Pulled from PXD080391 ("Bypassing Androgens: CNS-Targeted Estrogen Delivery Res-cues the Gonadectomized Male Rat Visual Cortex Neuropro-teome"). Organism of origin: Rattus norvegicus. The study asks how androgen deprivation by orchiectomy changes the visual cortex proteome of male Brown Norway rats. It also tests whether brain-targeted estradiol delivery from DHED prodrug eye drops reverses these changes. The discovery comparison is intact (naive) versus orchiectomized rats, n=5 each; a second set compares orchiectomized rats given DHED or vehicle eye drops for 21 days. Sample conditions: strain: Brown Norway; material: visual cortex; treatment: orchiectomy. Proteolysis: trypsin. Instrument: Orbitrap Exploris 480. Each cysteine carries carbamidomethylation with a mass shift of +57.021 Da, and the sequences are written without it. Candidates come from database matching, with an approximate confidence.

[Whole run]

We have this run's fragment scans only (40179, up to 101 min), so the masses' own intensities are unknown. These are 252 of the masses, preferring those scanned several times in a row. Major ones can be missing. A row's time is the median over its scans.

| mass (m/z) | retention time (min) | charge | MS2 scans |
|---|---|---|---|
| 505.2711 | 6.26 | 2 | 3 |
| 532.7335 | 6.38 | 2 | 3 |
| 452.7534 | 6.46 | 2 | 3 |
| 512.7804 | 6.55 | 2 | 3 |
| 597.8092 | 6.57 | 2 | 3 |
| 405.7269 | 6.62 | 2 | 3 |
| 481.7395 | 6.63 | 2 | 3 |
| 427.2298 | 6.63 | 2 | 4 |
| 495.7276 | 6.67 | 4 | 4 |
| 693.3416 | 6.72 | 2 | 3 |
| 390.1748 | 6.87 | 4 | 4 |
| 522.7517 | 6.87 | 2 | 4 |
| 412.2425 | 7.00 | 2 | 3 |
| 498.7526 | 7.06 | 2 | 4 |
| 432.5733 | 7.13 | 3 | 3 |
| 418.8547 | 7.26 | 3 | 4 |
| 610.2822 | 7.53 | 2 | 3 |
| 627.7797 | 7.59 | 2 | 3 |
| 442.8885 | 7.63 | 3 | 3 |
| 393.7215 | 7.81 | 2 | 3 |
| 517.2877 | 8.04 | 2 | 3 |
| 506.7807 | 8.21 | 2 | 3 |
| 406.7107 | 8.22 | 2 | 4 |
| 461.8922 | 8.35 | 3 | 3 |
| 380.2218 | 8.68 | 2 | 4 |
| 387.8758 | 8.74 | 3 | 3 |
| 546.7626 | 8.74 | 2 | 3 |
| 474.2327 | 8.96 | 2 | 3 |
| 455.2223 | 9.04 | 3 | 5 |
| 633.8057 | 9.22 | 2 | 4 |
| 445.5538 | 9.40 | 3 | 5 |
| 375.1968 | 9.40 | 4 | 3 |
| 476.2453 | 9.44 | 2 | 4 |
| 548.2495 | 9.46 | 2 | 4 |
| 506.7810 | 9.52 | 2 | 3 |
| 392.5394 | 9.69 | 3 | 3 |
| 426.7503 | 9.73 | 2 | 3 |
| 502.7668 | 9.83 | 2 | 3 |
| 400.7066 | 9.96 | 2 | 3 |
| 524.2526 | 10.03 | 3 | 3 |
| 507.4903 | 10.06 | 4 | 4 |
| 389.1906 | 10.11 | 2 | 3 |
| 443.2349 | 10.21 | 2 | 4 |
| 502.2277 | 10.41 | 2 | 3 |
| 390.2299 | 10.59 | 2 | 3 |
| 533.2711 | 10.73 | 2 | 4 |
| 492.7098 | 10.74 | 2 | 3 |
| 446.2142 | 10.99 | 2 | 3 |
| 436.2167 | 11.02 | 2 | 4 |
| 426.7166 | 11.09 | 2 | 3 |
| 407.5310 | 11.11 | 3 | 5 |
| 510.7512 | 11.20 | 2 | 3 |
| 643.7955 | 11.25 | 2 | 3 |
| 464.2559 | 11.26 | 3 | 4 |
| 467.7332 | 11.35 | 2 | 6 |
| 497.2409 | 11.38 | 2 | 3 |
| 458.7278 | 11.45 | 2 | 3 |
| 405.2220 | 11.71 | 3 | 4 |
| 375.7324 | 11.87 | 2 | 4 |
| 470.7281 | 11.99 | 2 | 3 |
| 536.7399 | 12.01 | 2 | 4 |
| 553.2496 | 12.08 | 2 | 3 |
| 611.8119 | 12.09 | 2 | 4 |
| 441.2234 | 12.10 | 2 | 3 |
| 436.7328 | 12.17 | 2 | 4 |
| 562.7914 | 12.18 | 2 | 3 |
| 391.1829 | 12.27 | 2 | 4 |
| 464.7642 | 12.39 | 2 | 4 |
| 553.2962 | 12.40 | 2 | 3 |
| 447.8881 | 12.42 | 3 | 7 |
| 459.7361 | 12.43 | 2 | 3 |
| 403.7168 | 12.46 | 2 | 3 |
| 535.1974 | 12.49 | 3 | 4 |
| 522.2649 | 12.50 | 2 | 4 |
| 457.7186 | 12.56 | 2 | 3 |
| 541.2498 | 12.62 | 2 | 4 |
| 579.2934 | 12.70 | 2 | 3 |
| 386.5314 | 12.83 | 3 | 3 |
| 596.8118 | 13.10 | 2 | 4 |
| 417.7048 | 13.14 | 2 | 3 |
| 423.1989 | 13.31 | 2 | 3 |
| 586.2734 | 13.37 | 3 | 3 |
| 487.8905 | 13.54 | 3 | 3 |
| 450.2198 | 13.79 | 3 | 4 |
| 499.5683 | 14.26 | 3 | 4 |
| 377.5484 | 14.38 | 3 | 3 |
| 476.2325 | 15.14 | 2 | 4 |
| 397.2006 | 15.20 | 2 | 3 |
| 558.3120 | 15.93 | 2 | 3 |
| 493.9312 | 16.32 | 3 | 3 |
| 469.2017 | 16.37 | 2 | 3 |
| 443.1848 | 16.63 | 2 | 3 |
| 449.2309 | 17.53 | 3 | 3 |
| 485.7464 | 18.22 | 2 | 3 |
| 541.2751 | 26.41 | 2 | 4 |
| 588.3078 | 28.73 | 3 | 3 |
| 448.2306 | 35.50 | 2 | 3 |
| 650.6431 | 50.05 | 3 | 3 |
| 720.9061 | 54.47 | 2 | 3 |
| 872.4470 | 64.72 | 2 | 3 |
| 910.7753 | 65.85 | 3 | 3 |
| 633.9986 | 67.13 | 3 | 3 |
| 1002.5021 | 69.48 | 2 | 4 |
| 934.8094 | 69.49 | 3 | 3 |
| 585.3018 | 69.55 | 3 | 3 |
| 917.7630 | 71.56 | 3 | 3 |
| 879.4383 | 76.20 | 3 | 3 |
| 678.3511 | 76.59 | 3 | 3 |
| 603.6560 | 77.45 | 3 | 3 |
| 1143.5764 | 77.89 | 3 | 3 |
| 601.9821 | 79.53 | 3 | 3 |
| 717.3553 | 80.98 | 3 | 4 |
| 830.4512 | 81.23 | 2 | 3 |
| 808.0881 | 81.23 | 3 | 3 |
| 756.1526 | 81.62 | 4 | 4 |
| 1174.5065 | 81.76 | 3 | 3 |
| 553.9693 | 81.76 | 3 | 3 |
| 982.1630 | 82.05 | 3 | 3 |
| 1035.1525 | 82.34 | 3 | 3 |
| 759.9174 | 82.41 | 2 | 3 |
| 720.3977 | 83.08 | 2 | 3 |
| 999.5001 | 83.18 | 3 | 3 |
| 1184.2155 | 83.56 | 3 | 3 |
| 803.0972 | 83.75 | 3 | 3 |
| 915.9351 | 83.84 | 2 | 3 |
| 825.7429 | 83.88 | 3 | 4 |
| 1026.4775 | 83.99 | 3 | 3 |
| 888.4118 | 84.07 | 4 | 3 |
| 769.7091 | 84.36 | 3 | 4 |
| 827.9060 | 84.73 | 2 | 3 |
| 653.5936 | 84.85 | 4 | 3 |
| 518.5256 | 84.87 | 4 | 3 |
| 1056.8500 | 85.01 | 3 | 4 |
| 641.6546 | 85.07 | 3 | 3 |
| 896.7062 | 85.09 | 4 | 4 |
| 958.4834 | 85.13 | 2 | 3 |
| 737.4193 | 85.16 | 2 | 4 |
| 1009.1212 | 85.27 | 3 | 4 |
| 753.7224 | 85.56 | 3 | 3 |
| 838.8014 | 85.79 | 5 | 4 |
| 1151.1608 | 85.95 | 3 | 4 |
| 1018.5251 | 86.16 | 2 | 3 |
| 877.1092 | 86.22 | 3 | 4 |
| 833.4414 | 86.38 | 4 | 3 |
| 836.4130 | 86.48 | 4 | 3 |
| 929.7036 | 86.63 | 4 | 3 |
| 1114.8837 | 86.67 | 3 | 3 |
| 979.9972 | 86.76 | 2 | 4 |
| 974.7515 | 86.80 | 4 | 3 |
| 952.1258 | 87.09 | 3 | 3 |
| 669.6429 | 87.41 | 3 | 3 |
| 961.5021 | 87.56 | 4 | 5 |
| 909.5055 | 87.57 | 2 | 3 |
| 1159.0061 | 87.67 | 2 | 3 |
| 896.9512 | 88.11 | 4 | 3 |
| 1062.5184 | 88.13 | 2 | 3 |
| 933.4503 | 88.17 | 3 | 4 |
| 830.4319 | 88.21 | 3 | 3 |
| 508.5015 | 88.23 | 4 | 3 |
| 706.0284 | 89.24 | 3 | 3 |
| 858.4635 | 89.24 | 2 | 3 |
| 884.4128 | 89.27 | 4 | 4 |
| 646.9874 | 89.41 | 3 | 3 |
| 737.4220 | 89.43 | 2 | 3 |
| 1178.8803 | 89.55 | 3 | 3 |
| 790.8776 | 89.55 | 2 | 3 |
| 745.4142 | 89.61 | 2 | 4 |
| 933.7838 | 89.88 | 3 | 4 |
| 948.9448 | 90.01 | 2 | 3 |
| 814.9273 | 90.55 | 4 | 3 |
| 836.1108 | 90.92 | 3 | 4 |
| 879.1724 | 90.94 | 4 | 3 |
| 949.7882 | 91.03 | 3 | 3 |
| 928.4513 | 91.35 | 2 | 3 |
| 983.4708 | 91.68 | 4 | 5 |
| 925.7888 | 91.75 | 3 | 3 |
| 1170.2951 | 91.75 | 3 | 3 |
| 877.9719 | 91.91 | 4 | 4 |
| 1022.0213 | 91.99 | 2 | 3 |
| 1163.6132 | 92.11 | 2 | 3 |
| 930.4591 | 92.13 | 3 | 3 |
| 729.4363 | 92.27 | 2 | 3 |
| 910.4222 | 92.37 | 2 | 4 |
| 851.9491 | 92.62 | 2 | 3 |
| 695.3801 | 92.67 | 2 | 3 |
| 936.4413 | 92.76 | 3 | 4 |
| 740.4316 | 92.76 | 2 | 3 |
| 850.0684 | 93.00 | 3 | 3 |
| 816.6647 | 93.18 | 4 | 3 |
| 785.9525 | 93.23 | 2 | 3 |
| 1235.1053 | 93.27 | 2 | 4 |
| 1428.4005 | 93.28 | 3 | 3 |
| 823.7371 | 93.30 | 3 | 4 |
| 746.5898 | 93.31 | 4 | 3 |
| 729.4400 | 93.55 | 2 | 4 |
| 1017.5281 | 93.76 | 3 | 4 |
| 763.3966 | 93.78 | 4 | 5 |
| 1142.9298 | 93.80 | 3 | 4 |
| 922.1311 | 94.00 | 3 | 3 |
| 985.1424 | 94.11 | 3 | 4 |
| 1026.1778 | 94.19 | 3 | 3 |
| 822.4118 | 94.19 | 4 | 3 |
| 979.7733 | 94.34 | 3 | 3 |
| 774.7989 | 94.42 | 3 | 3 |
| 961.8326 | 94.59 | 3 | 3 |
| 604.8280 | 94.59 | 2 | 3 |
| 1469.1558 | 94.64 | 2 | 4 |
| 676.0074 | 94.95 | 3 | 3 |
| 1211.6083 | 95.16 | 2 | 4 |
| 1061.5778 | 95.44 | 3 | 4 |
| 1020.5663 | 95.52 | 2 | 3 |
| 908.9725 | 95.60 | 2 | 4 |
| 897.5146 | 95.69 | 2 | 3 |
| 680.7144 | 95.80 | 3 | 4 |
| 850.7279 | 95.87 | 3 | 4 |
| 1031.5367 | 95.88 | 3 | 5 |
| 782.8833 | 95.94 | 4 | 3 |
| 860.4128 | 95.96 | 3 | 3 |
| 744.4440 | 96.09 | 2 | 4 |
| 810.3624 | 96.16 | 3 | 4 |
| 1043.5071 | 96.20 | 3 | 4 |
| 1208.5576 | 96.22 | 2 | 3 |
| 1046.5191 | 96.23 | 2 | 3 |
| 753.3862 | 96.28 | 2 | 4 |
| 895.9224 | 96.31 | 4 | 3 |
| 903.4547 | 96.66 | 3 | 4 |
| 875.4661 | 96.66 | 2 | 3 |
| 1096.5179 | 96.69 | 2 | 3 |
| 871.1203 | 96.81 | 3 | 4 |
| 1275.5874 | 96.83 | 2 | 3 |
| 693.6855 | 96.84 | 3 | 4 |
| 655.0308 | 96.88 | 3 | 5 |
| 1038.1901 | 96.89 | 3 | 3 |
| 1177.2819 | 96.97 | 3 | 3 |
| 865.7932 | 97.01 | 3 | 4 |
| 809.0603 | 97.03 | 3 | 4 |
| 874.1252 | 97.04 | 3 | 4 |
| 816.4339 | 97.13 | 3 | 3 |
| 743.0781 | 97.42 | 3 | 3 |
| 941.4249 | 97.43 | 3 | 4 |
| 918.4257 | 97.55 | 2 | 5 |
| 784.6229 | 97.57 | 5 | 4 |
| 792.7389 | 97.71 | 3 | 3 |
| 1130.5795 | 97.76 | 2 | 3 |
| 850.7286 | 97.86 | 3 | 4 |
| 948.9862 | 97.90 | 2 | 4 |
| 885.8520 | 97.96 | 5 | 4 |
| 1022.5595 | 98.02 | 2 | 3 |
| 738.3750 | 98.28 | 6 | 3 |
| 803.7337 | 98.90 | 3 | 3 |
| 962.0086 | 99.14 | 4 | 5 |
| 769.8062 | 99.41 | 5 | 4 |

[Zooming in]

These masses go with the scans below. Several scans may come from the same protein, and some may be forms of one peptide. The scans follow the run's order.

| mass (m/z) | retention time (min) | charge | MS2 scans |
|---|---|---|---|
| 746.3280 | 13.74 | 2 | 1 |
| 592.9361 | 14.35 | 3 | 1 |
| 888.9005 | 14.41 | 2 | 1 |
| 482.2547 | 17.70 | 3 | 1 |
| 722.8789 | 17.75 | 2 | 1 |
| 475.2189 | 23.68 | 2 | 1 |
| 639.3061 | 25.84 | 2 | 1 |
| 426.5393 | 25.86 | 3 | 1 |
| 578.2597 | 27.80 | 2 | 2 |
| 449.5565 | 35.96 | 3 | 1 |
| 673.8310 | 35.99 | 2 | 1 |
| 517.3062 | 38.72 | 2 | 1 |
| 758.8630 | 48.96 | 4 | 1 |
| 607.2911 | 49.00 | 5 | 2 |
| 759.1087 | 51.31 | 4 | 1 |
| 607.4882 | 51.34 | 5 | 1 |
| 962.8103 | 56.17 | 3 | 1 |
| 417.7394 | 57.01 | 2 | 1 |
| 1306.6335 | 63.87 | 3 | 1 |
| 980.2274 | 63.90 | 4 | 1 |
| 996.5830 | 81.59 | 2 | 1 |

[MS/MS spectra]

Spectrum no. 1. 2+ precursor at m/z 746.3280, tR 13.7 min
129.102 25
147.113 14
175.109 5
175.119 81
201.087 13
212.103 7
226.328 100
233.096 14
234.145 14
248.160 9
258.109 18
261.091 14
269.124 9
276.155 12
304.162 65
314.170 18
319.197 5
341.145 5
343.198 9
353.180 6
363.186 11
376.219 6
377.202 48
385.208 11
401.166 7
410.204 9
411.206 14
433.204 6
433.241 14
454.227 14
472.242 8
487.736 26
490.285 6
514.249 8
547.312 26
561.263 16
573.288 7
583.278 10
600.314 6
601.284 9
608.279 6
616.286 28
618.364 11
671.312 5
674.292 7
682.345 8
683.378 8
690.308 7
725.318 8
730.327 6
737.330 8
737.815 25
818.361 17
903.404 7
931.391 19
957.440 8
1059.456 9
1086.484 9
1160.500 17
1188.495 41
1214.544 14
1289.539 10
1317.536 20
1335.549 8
Assignments: 175.119 y1, 304.162 y2, 433.204 y3, 561.263 y4, 690.308 y5, 818.361 y6, 487.736 y7++, 616.286 y9++, 261.091 b2, 674.292 b5, 931.391 b7, 1059.456 b8, 1188.495 b9, 1317.536 b10, 957.440 y7-NH3, 1086.484 y8-NH3, 1214.544 y9-NH3, 233.096 a2, 903.404 a7, 1160.500 a9, 1289.539 a10, 737.330 prec-H2O++, 737.815 prec-NH3++, 258.109 int. EQ
Potential peptides:
1) MEQERQEQEER, 99%

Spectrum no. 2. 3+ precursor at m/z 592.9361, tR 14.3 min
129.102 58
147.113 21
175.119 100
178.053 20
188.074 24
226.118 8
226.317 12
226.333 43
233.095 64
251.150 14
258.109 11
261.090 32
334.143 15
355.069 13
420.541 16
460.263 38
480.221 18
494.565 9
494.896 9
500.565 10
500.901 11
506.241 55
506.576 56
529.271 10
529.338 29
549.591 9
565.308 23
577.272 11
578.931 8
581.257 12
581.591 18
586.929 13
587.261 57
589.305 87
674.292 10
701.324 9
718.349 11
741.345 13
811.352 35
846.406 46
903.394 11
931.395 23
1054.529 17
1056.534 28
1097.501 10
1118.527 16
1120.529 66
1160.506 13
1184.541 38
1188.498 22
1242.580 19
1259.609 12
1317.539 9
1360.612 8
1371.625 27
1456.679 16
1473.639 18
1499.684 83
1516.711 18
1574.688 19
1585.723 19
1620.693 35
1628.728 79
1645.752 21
Relative to scan 1, this peptide measures about 285.15 Da heavier. Shared peaks include scan 1's b2, b5, b7, b9, b10 and y1. Shifted by that mass: that scan's y2 to 589.305 (y4 here), y3 to 718.349 (y5 here), y4 to 846.406 (y6 here).
Assignments: 175.119 y1, 460.263 y3, 589.305 y4, 718.349 y5, 846.406 y6, 1259.609 y9, 1516.711 y11, 506.241 y11+++, 1645.752 y12, 261.090 b2, 674.292 b5, 931.395 b7, 1188.498 b9, 1317.539 b10, 1473.639 b11, 701.324 y5-NH3, 1242.580 y9-NH3, 1371.625 y10-NH3, 1499.684 y11-NH3, 1628.728 y12-NH3, 233.095 a2, 903.394 a7, 1160.506 a9, 586.929 prec-H2O+++, 587.261 prec-NH3+++, 258.109 int. EQ, 506.576 y11+++ isotope
Potential peptides:
1) MEQERQEQEERER, 99%

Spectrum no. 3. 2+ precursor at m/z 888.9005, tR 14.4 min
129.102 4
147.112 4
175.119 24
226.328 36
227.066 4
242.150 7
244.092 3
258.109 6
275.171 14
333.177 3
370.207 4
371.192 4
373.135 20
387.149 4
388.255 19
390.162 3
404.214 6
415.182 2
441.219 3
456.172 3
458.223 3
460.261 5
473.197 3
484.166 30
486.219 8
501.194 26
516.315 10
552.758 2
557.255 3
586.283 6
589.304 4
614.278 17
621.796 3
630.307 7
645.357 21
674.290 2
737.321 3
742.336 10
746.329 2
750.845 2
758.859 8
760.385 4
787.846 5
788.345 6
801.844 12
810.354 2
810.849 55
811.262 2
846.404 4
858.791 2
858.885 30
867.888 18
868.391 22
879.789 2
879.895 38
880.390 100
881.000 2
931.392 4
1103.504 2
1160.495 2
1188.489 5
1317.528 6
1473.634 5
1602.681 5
Same neutral mass as scan 2, in a different charge state and at about the same time. Shared peaks include that scan's b7, b9, b10, b11, y1, y3, y4 and y6.
Assignments: 175.119 y1, 460.261 y3, 589.304 y4, 846.404 y6, 1103.504 y8, 630.307 y9++, 758.859 y11++, 674.290 b5, 931.392 b7, 1188.489 b9, 1317.528 b10, 1473.634 b11, 737.321 b11++, 1602.681 b12, 801.844 b12++, 621.796 y9-NH3++, 1160.495 a9, 879.895 prec-H2O++, 880.390 prec-NH3++, 387.149 int. EQE
Potential peptides:
1) MEQERQEQEERER, 99%

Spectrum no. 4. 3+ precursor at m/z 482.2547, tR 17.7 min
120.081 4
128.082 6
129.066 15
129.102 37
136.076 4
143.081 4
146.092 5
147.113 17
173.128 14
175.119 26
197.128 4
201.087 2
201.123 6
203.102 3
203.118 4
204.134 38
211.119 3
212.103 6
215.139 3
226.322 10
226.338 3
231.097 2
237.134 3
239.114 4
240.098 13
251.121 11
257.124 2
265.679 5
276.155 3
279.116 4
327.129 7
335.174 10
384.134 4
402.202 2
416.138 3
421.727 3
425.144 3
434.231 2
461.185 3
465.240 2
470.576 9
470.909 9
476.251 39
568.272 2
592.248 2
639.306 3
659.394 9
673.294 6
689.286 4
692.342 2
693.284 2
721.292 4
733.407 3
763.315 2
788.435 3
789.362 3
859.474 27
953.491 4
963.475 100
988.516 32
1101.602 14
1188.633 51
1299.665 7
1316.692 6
Assignments: 175.119 y1, 265.679 y4++, 659.394 y5, 788.435 y6, 859.474 y7, 988.516 y8, 1101.602 y9, 1188.633 y10, 1316.692 y11, 257.124 b2, 421.727 y7-NH3++, 1299.665 y11-NH3, 239.114 b2-H2O, 240.098 b2-NH3, 327.129 b3-NH3, 568.272 b5-H2O, 639.306 b6-H2O, 476.251 prec-H2O+++
Potential peptides:
1) QQSLEAEEAKRR, 99%

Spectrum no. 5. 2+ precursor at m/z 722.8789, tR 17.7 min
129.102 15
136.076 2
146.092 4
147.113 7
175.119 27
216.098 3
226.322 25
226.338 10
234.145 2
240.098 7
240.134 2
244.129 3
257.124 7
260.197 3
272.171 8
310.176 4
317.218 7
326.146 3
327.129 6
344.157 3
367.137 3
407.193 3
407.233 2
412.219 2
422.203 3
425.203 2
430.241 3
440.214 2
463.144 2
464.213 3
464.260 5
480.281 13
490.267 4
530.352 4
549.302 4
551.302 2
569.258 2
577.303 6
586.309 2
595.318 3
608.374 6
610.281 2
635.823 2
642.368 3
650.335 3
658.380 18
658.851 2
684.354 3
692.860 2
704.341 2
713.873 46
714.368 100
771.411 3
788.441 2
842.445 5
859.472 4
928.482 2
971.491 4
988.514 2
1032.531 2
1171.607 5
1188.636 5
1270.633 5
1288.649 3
Same neutral mass as scan 4, at another charge and at about the same time. Recurring here: that scan's b2, y1, y6, y7, y8 and y10.
Assignments: 175.119 y1, 530.352 y4, 788.441 y6, 859.472 y7, 430.241 y7++, 988.514 y8, 551.302 y9++, 1188.636 y10, 658.851 y11++, 257.124 b2, 344.157 b3, 1270.633 b11, 635.823 b11++, 642.368 y5-NH3, 771.411 y6-NH3, 842.445 y7-NH3, 971.491 y8-NH3, 1171.607 y10-NH3, 586.309 y10-NH3++, 650.335 y11-NH3++, 240.098 b2-NH3, 326.146 b3-H2O, 327.129 b3-NH3, 440.214 b4-NH3, 569.258 b5-NH3, 713.873 prec-H2O++, 714.368 prec-NH3++, 216.098 int. QS
Potential peptides:
1) QQSLEAEEAKRR, 99%

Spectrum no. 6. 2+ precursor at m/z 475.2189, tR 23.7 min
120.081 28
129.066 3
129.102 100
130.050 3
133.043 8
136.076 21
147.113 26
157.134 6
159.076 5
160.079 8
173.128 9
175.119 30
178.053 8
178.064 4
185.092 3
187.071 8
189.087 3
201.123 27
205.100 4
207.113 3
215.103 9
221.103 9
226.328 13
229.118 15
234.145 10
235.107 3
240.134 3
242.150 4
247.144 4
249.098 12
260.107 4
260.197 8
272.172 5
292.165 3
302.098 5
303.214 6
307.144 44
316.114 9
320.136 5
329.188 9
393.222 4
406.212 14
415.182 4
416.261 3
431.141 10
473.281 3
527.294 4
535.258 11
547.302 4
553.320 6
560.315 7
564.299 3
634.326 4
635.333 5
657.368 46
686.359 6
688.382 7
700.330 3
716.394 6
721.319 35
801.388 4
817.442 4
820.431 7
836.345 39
Assignments: 147.113 y1, 307.144 y2, 406.212 y3, 535.258 y4, 721.319 y6, 836.345 y7, 229.118 b2, 415.182 b4, 129.102 y1-H2O, 201.123 a2, 302.098 int. DGE, 316.114 int. GEE, 431.141 int. DGEE, 133.043 immonium C(cam)
Potential peptides:
1) LDGEEVCK, 99%

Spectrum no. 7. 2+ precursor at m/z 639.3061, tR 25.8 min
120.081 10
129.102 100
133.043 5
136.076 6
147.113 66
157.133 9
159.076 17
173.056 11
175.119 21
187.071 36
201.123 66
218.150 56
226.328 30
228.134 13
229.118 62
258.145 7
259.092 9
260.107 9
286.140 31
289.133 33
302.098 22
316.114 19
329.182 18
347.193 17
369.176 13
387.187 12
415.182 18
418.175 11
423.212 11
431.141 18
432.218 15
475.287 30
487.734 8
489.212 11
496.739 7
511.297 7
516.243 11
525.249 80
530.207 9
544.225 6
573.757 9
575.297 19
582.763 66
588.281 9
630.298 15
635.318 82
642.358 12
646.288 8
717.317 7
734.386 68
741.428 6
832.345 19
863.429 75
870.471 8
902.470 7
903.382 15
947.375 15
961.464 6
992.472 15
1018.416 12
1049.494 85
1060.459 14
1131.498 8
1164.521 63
Compared with scan 6, the neutral mass is about 328.17 Da heavier. The peaks in common include scan 6's b2, b4 and y1. Moved by the same mass: scan 6's y2 to 635.318 (y5 here), y3 to 734.386 (y6 here), y4 to 863.429 (y7 here), y6 to 1049.494 (y9 here), y7 to 1164.521 (y10 here).
Assignments: 147.113 y1, 218.150 y2, 347.193 y3, 475.287 y4, 635.318 y5, 734.386 y6, 863.429 y7, 432.218 y7++, 992.472 y8, 496.739 y8++, 1049.494 y9, 525.249 y9++, 1164.521 y10, 582.763 y10++, 229.118 b2, 286.140 b3, 415.182 b4, 544.225 b5, 1060.459 b9, 1131.498 b10, 129.102 y1-H2O, 329.182 y3-H2O, 423.212 y7-H2O++, 487.734 y8-H2O++, 516.243 y9-H2O++, 573.757 y10-H2O++, 201.123 a2, 258.145 a3, 387.187 a4, 630.298 prec-H2O++, 159.076 int. GE-CO, 173.056 int. DG, 187.071 int. GE, 259.092 int. EE, 260.107 int. VC, 289.133 int. CK, 302.098 int. DGE, 316.114 int. GEE, 418.175 int. CKE, 431.141 int. DGEE, 489.212 int. CKEA, 133.043 immonium C(cam)
Potential peptides:
1) LDGEEVCKEAK, 99%

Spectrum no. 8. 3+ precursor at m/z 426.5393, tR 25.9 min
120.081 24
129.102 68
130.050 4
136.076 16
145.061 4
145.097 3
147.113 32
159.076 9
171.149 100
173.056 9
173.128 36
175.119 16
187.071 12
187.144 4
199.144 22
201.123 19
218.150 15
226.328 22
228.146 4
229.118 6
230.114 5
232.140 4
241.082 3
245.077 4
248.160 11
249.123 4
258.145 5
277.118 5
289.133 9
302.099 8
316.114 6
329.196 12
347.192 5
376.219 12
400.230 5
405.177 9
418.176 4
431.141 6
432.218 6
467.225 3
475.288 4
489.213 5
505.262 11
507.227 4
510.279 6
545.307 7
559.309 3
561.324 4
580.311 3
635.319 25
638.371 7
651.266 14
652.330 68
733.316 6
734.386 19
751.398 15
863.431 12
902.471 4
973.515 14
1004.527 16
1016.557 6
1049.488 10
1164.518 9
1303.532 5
The same neutral mass as scan 7, in a different charge state and at about the same time. The peaks in common include that scan's y3, y4, y5, y6, y7, y7++, y9 and y10.
Assignments: 147.113 y1, 218.150 y2, 347.192 y3, 475.288 y4, 635.319 y5, 734.386 y6, 863.431 y7, 432.218 y7++, 1049.488 y9, 1164.518 y10, 229.118 b2, 129.102 y1-H2O, 201.123 a2, 258.145 a3, 302.099 int. DGE, 316.114 int. GEE, 418.176 int. CKE, 431.141 int. DGEE, 489.213 int. CKEA
Potential peptides:
1) LDGEEVCKEAK, 99%
Likely interfering peptide: RAPGQKPGPDLTSAPGR, charge 4, m/z 426.98; its peaks: 175.119 y1, 228.146 b2, 232.140 y2, 329.196 y3, 400.230 y4, 510.279 b5, 638.371 b6, 1004.527 b10

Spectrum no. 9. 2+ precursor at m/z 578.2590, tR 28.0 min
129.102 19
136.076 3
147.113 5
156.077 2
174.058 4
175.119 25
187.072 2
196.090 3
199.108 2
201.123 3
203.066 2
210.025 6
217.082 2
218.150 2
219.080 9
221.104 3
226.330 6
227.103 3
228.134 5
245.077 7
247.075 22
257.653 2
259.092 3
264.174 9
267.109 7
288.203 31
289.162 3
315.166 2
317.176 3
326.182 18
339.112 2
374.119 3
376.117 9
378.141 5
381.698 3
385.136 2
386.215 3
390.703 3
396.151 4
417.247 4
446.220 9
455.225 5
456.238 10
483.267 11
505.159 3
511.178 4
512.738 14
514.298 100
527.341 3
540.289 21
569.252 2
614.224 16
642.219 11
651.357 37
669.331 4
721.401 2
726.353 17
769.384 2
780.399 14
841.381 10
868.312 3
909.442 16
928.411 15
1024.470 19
Assignments: 175.119 y1, 288.203 y2, 417.247 y3, 514.298 y4, 257.653 y4++, 651.357 y5, 326.182 y5++, 780.399 y6, 390.703 y6++, 909.442 y7, 455.225 y7++, 1024.470 y8, 512.738 y8++, 247.075 b2, 376.117 b3, 505.159 b4, 642.219 b5, 868.312 b7, 317.176 y5-H2O++, 381.698 y6-H2O++, 446.220 y7-H2O++, 219.080 a2, 614.224 a5, 569.252 prec-H2O++, 199.108 int. PE-CO, 217.082 int. DE-CO, 227.103 int. PE, 245.077 int. DE, 259.092 int. EE, 267.109 int. EH, 374.119 int. DEE, 378.141 int. EEH-H2O, 396.151 int. EEH, 511.178 int. DEEH
Potential peptides:
1) MDEEHPELR, 99%
Likely interfering peptide: GGLSDGEGPPGGR, charge 2, m/z 578.27; its peaks: 228.134 b3, 289.162 y3, 315.166 b4, 386.215 y4, 483.267 y5, 540.289 y6, 669.331 y7, 726.353 y8, 841.381 y9, 928.411 y10

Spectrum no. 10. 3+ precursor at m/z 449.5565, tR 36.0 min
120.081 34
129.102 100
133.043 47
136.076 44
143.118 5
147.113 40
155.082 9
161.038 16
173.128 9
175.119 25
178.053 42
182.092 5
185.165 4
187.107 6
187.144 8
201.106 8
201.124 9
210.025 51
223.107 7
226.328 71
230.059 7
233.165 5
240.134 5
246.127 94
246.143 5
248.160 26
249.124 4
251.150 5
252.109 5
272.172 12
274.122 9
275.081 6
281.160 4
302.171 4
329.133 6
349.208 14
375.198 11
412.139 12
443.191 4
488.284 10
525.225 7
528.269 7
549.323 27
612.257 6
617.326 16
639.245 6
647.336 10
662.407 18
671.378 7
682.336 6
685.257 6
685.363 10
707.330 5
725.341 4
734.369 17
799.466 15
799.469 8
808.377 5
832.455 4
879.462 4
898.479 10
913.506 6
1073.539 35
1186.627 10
Assignments: 147.113 y1, 248.160 y2, 349.208 y3, 549.323 y5, 662.407 y6, 799.466 y7, 913.506 y8, 1073.539 y9, 1186.627 y10, 274.122 b2, 685.257 b5, 443.191 b7++, 129.102 y1-H2O, 528.269 y9-H2O++, 133.043 a1, 246.127 a2, 302.171 int. SLT, 412.139 int. CNH, 525.225 int. ICNH
Potential peptides:
1) CICNHLSLTTK, 99%

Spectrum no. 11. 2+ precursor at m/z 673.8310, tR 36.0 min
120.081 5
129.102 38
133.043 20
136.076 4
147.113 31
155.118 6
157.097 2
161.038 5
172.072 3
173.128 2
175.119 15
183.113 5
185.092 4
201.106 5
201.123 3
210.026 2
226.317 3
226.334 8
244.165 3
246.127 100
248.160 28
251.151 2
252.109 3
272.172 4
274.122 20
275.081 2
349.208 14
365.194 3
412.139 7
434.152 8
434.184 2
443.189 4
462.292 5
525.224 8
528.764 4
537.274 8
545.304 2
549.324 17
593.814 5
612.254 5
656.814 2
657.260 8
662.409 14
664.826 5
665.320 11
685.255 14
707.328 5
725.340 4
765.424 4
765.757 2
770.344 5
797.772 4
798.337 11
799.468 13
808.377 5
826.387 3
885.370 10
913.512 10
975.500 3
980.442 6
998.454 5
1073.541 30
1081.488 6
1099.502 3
Same neutral mass as scan 10, at another charge and at about the same time. Recurring here: that scan's y1, y2, y3, y5, y6, y7, y8 and y9.
Assignments: 147.113 y1, 248.160 y2, 349.208 y3, 462.292 y4, 549.324 y5, 662.409 y6, 799.468 y7, 913.512 y8, 1073.541 y9, 537.274 y9++, 593.814 y10++, 274.122 b2, 434.152 b3, 685.255 b5, 798.337 b6, 885.370 b7, 443.189 b7++, 998.454 b8, 1099.502 b9, 129.102 y1-H2O, 528.764 y9-NH3++, 434.184 b7-H2O++, 980.442 b8-H2O, 1081.488 b9-H2O, 133.043 a1, 246.127 a2, 657.260 a5, 770.344 a6, 664.826 prec-H2O++, 665.320 prec-NH3++, 173.128 int. LS-CO, 183.113 int. LS-H2O, 201.123 int. LS, 251.151 int. HL, 252.109 int. NH, 275.081 int. CN, 365.194 int. NHL, 412.139 int. CNH, 525.224 int. ICNH
Potential peptides:
1) CICNHLSLTTK, 99%

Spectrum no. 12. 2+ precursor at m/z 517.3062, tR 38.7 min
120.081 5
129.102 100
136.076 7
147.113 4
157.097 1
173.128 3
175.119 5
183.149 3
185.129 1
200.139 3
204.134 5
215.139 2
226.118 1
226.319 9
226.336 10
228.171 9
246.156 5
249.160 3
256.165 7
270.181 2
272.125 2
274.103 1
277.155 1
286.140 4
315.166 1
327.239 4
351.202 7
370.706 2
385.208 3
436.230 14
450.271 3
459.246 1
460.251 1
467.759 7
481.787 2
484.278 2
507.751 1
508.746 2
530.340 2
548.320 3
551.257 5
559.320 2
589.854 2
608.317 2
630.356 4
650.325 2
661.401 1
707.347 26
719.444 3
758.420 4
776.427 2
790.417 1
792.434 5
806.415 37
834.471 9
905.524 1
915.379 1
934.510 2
Assignments: 147.113 y1, 204.134 y2, 351.202 y3, 450.271 y4, 719.444 y7, 834.471 y8, 481.787 y9++, 200.139 b2, 315.166 b3, 129.102 y1-H2O, 120.081 immonium F
Potential peptides:
1) AKDGLVVFGK, 90%
Likely interfering peptide: LYQAVVDAR, charge 2, m/z 517.78; its peaks: 175.119 y1, 246.156 y2, 277.155 b2, 460.251 y4, 559.320 y5, 630.356 y6, 758.420 y7

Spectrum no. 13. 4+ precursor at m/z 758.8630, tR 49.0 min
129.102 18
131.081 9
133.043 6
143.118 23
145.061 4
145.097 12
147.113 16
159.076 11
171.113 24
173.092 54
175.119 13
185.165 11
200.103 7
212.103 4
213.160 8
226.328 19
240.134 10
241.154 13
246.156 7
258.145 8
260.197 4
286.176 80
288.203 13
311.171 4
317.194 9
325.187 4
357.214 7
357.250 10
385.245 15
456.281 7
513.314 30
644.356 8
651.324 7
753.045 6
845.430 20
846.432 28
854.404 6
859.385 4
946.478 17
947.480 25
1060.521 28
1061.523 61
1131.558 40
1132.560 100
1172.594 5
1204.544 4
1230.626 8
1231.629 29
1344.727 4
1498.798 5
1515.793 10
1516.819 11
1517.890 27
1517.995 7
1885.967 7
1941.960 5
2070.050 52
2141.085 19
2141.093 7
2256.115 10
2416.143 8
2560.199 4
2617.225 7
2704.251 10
Assignments: 147.113 y1, 260.197 y2, 1885.967 y15, 2070.050 y17, 2141.085 y18, 2256.115 y19, 2416.143 y20, 2560.199 y22, 2617.225 y23, 2704.251 y24, 171.113 b2, 258.145 b3, 129.102 y1-H2O, 240.134 b3-H2O, 311.171 b4-H2O, 143.118 a2, 133.043 immonium C(cam)
Potential peptides:
1) VASASGGSCDAPSPFNHRPGRPYCPFIK, 90%

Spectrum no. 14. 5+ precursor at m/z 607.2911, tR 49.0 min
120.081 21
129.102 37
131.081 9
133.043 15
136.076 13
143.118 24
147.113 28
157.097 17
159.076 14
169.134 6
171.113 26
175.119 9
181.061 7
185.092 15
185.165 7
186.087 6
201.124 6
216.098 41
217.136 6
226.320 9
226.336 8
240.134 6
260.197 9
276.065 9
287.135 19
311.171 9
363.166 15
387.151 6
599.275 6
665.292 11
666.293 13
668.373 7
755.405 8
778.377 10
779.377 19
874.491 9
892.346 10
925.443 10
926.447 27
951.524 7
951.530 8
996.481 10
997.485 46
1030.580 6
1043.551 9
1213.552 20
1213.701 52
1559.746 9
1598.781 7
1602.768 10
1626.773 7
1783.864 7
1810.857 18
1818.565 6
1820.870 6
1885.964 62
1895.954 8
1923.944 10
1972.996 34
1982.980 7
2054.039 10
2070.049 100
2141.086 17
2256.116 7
Same neutral mass as scan 13, at another charge and at about the same time. Recurring here: that scan's b2, y1, y2, y15, y17, y18 and y19.
Assignments: 147.113 y1, 260.197 y2, 1885.964 y15, 1972.996 y16, 2070.049 y17, 2141.086 y18, 2256.116 y19, 171.113 b2, 892.346 b10, 129.102 y1-H2O, 240.134 b3-H2O, 311.171 b4-H2O, 599.275 b8-H2O, 143.118 a2, 216.098 int. ASG, 120.081 immonium F, 133.043 immonium C(cam), 136.076 immonium Y
Potential peptides:
1) VASASGGSCDAPSPFNHRPGRPYCPFIK, 90%

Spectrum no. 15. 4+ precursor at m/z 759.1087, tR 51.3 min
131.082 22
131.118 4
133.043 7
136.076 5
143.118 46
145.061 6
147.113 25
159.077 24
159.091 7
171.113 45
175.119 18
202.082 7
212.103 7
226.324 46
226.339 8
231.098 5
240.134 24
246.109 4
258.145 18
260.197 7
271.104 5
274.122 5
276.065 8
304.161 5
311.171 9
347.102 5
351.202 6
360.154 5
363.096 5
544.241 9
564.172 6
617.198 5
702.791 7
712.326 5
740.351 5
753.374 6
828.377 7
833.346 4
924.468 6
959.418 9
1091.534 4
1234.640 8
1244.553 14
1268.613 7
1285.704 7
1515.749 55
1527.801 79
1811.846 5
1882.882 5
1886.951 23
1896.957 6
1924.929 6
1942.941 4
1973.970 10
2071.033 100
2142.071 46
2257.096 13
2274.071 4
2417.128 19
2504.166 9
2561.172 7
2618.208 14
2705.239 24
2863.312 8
Compared with scan 13, the neutral mass is about 0.98 Da heavier. Shared peaks include scan 13's b2, b3, y1 and y2. Shifted by that mass: scan 13's y15 to 1886.951, y17 to 2071.033, y18 to 2142.071, y19 to 2257.096, y20 to 2417.128.
Assignments: 147.113 y1, 260.197 y2, 924.468 y7, 1234.640 y10, 1527.801 y12, 1886.951 y15, 1973.970 y16, 2071.033 y17, 2142.071 y18, 2257.096 y19, 2417.128 y20, 2504.166 y21, 2561.172 y22, 2618.208 y23, 2705.239 y24, 2863.312 y26, 171.113 b2, 258.145 b3, 240.134 b3-H2O, 311.171 b4-H2O, 143.118 a2, 131.082 int. AS-CO, 145.061 int. SG, 159.077 int. AS, 202.082 int. SGG, 246.109 int. SAS, 276.065 int. CD, 347.102 int. CDA, 360.154 int. PFN[+0.9840], 363.096 int. SCD, 544.241 int. PSPFN[+0.9840], 133.043 immonium C(cam), 136.076 immonium Y
Potential peptides:
1) VASASGGSCDAPSPFN[+0.9840]HRPGRPYCPFIK, 98%

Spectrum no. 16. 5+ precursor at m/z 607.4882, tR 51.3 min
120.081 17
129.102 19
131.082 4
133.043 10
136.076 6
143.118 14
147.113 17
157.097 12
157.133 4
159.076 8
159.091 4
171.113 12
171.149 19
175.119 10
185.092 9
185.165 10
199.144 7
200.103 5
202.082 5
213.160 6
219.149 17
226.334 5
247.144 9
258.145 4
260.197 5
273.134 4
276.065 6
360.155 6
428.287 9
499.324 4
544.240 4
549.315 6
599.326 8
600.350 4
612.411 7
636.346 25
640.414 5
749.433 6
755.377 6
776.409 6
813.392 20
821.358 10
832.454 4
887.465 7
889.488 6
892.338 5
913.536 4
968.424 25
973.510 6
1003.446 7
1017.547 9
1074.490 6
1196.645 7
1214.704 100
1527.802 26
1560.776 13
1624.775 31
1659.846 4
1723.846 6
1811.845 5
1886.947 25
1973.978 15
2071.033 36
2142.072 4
Same neutral mass as scan 15, in a different charge state and at about the same time. The peaks in common include scan 15's b3, y1, y2, y12, y15, y16, y17 and y18.
Assignments: 147.113 y1, 260.197 y2, 1527.802 y12, 1886.947 y15, 1973.978 y16, 2071.033 y17, 2142.072 y18, 171.113 b2, 258.145 b3, 892.338 b10, 129.102 y1-H2O, 968.424 b20-H2O++, 143.118 a2, 202.082 int. SGG, 360.155 int. PFN[+0.9840], 544.240 int. PSPFN[+0.9840], 120.081 immonium F, 133.043 immonium C(cam), 136.076 immonium Y
Potential peptides:
1) VASASGGSCDAPSPFN[+0.9840]HRPGRPYCPFIK, 85%

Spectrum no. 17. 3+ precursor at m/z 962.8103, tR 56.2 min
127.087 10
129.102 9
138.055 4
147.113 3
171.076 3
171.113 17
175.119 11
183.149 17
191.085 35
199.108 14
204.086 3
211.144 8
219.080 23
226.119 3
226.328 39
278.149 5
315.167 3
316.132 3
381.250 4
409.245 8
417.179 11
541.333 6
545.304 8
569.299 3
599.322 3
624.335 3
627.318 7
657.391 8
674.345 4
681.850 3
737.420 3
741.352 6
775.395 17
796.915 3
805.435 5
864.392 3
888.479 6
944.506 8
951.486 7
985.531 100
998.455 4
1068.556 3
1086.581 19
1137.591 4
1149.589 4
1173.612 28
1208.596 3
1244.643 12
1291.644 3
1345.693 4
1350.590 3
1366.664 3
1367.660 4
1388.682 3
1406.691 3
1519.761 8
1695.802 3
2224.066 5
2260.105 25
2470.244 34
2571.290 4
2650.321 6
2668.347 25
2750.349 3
Assignments: 175.119 y1, 545.304 y4, 674.345 y5, 775.395 y6, 888.479 y7, 985.531 y8, 1086.581 y9, 1173.612 y10, 1244.643 y11, 1345.693 y12, 1519.761 y14, 2260.105 y21, 2470.244 y23, 2571.290 y24, 2668.347 y25, 219.080 b2, 316.132 b3, 417.179 b4, 627.318 b6, 1068.556 b10, 1367.660 b13, 2650.321 y25-H2O, 1695.802 b17-H2O, 191.085 a2, 599.322 a6, 171.113 int. PT-CO, 183.149 int. PI-CO, 199.108 int. PT, 211.144 int. PI, 409.245 int. PTPI
Potential peptides:
1) M[+15.9949]APTPIPTRSPSDSSTASTPITEQIER, 99%

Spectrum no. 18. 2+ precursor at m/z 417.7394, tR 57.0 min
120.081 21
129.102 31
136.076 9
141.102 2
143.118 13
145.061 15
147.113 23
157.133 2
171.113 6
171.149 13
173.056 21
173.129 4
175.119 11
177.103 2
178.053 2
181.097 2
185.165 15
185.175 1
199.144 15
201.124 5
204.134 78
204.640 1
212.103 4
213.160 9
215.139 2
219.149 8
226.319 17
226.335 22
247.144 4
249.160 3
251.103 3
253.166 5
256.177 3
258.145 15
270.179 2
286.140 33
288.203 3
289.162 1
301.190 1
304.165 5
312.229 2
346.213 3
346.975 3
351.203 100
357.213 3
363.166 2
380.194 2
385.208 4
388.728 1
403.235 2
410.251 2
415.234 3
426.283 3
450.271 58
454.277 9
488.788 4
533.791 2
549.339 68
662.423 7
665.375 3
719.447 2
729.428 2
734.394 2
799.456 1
Relative to scan 12, this peptide measures about 199.13 Da lighter. Shared peaks include scan 12's y1, y2, y3, y4 and y7.
Assignments: 147.113 y1, 204.134 y2, 351.203 y3, 450.271 y4, 549.339 y5, 662.423 y6, 719.447 y7, 173.056 b2, 286.140 b3, 385.208 b4, 129.102 y1-H2O, 145.061 a2, 258.145 a3, 357.213 a4, 143.118 int. GL-CO, 171.113 int. GL, 171.149 int. VV-CO, 185.165 int. LV-CO, 199.144 int. VV, 213.160 int. LV, 219.149 int. VF-CO, 247.144 int. VF, 270.179 int. GLV, 304.165 int. VFG, 312.229 int. LVV, 346.213 int. VVF, 403.235 int. VVFG, 120.081 immonium F
Potential peptides:
1) DGLVVFGK, 99%

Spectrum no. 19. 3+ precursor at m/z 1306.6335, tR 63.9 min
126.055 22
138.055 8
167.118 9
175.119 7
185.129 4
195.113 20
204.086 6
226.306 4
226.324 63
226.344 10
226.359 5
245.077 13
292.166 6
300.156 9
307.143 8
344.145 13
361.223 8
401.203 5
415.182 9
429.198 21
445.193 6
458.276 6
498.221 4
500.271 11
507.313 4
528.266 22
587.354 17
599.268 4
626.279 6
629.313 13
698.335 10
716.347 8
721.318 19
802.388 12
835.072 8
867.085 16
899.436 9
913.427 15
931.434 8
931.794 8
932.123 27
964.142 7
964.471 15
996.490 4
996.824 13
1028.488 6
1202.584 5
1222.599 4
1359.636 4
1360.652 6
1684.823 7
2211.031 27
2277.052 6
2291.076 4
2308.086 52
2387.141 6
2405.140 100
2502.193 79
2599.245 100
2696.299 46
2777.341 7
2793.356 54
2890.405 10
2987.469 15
Assignments: 307.143 y2, 721.318 y6, 1202.584 y10, 1360.652 y12, 2211.031 y20, 2308.086 y21, 2405.140 y22, 2502.193 y23, 2599.245 y24, 2696.299 y25, 2793.356 y26, 2890.405 y27, 2987.469 y28, 185.129 b2, 300.156 b3, 429.198 b4, 528.266 b5, 629.313 b6, 716.347 b7, 931.434 b9, 1028.488 b10, 1222.599 b12, 2291.076 y21-NH3, 2387.141 y22-H2O, 167.118 b2-H2O, 698.335 b7-H2O, 913.427 b9-H2O, 401.203 a4, 500.271 a5, 195.113 int. PP, 245.077 int. DE, 292.166 int. PPP, 344.145 int. DEV, 415.182 int. LDGE, 445.193 int. DEVT
Potential peptides:
1) ALDEVTSSQPPPPPPPPPPAQEAQESAPRLDGEEVCK, 99%

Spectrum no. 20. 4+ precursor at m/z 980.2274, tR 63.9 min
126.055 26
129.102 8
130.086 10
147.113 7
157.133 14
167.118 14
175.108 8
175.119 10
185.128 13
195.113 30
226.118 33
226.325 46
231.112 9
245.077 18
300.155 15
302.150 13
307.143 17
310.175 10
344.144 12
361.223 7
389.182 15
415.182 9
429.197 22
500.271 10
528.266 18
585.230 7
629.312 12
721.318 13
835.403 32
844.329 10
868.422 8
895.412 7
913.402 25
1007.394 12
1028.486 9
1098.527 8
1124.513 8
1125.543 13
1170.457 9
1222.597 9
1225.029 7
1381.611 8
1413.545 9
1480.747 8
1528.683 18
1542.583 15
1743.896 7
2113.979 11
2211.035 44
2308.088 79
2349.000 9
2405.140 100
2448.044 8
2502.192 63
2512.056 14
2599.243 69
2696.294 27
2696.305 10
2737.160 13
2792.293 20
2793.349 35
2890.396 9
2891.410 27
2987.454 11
Same neutral mass as scan 19, at another charge and at about the same time. Recurring here: that scan's y21, y22, y23, y24, y25, y26, y27 and y28.
Assignments: 147.113 y1, 307.143 y2, 721.318 y6, 2113.979 y19, 2211.035 y20, 2308.088 y21, 2405.140 y22, 2502.192 y23, 2599.243 y24, 2696.294 y25, 2793.349 y26, 2890.396 y27, 2987.454 y28, 185.128 b2, 300.155 b3, 429.197 b4, 528.266 b5, 629.312 b6, 1028.486 b10, 1125.543 b11, 1222.597 b12, 129.102 y1-H2O, 130.086 y1-NH3, 389.182 y3-NH3, 167.118 b2-H2O, 157.133 a2, 500.271 a5, 195.113 int. PP, 226.118 int. QP, 245.077 int. DE, 344.144 int. DEV, 415.182 int. LDGE, 2891.410 y27 isotope
Potential peptides:
1) ALDEVTSSQPPPPPPPPPPAQEAQESAPRLDGEEVCK, 99%
Likely interfering peptide: TTPQYMEGM[+15.9949]EQVFEQCQQFEEKR, charge 3, m/z 980.43; its peaks: 175.119 y1, 1124.513 y8, 1381.611 y10, 1528.683 y11, 2349.000 y18, 2512.056 y19, 2737.160 y21

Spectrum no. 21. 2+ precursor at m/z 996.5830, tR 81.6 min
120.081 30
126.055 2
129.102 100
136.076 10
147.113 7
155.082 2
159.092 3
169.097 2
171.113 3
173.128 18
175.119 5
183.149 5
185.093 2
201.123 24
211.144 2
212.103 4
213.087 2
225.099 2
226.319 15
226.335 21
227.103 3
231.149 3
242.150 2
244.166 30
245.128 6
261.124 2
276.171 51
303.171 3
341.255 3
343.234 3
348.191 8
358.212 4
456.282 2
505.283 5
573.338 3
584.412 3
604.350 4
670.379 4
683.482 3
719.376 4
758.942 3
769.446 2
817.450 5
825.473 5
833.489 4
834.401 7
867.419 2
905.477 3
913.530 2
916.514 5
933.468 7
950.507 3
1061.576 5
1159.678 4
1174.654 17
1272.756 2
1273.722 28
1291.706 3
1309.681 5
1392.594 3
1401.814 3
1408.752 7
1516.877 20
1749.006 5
Assignments: 147.113 y1, 244.166 y2, 343.234 y3, 584.412 y5, 683.482 y6, 913.530 y8, 1159.678 y10, 1272.756 y11, 1516.877 y13, 758.942 y13++, 201.123 b2, 348.191 b3, 573.338 b5, 833.489 b7, 1309.681 b11, 1408.752 b12, 825.473 b14++, 1749.006 b15, 129.102 y1-H2O, 1401.814 y12-H2O, 173.128 a2, 341.255 int. VKL, 358.212 int. PFI, 456.282 int. DVKL, 505.283 int. PFIF, 604.350 int. PFIFV, 719.376 int. PFIFVD, 120.081 immonium F
Potential peptides:
1) SIFKPFIFVDDVKLVPK, 99%

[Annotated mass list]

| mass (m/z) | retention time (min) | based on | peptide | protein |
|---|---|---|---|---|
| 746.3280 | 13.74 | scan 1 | MEQERQEQEER | Dbn1 |
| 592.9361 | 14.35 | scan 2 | MEQERQEQEERER | Dbn1 |
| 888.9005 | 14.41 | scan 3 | MEQERQEQEERER | Dbn1 |
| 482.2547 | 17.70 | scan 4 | QQSLEAEEAKRR | Dbn1 |
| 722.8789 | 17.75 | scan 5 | QQSLEAEEAKRR | Dbn1 |
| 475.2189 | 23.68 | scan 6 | LDGEEVCK | Dbn1 |
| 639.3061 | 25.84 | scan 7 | LDGEEVCKEAK | Dbn1 |
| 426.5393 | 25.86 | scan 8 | LDGEEVCKEAK | Dbn1 |
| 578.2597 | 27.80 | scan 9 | MDEEHPELR | Scrn1 |
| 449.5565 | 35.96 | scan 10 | CICNHLSLTTK | Scrn1 |
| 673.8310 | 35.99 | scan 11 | CICNHLSLTTK | Scrn1 |
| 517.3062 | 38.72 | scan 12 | AKDGLVVFGK | Scrn1 |
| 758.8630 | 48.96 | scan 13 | VASASGGSCDAPSPFNHRPGRPYCPFIK | Dbn1 |
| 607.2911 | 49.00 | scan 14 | VASASGGSCDAPSPFNHRPGRPYCPFIK | Dbn1 |
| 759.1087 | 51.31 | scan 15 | VASASGGSCDAPSPFN[+0.9840]HRPGRPYCPFIK | Dbn1 |
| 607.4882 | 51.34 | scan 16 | VASASGGSCDAPSPFN[+0.9840]HRPGRPYCPFIK | Dbn1 |
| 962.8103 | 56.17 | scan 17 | M[+15.9949]APTPIPTRSPSDSSTASTPITEQIER | Dbn1 |
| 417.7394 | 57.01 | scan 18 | DGLVVFGK | Scrn1 |
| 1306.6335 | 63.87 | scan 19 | ALDEVTSSQPPPPPPPPPPAQEAQESAPRLDGEEVCK | Dbn1 |
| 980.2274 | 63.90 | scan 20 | ALDEVTSSQPPPPPPPPPPAQEAQESAPRLDGEEVCK | Dbn1 |
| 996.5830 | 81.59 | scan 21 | SIFKPFIFVDDVKLVPK | Scrn1 |

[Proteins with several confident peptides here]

- Scans 1, 2, 3, 4, 5, 6, 7, 8, 13, 14, 15, 16, 17, 19 and 20: 8 peptides of Drebrin (Dbn1, Q07266). These scans cover residues 211-223, 239-250, 300-327 and 374-440 of its 707 residues.
- Scans 9, 10, 11, 12, 18 and 21: 5 peptides of Secernin-1 (Scrn1, Q6AY84). These scans cover residues 17-26, 186-205 and 303-319 of its 414 residues.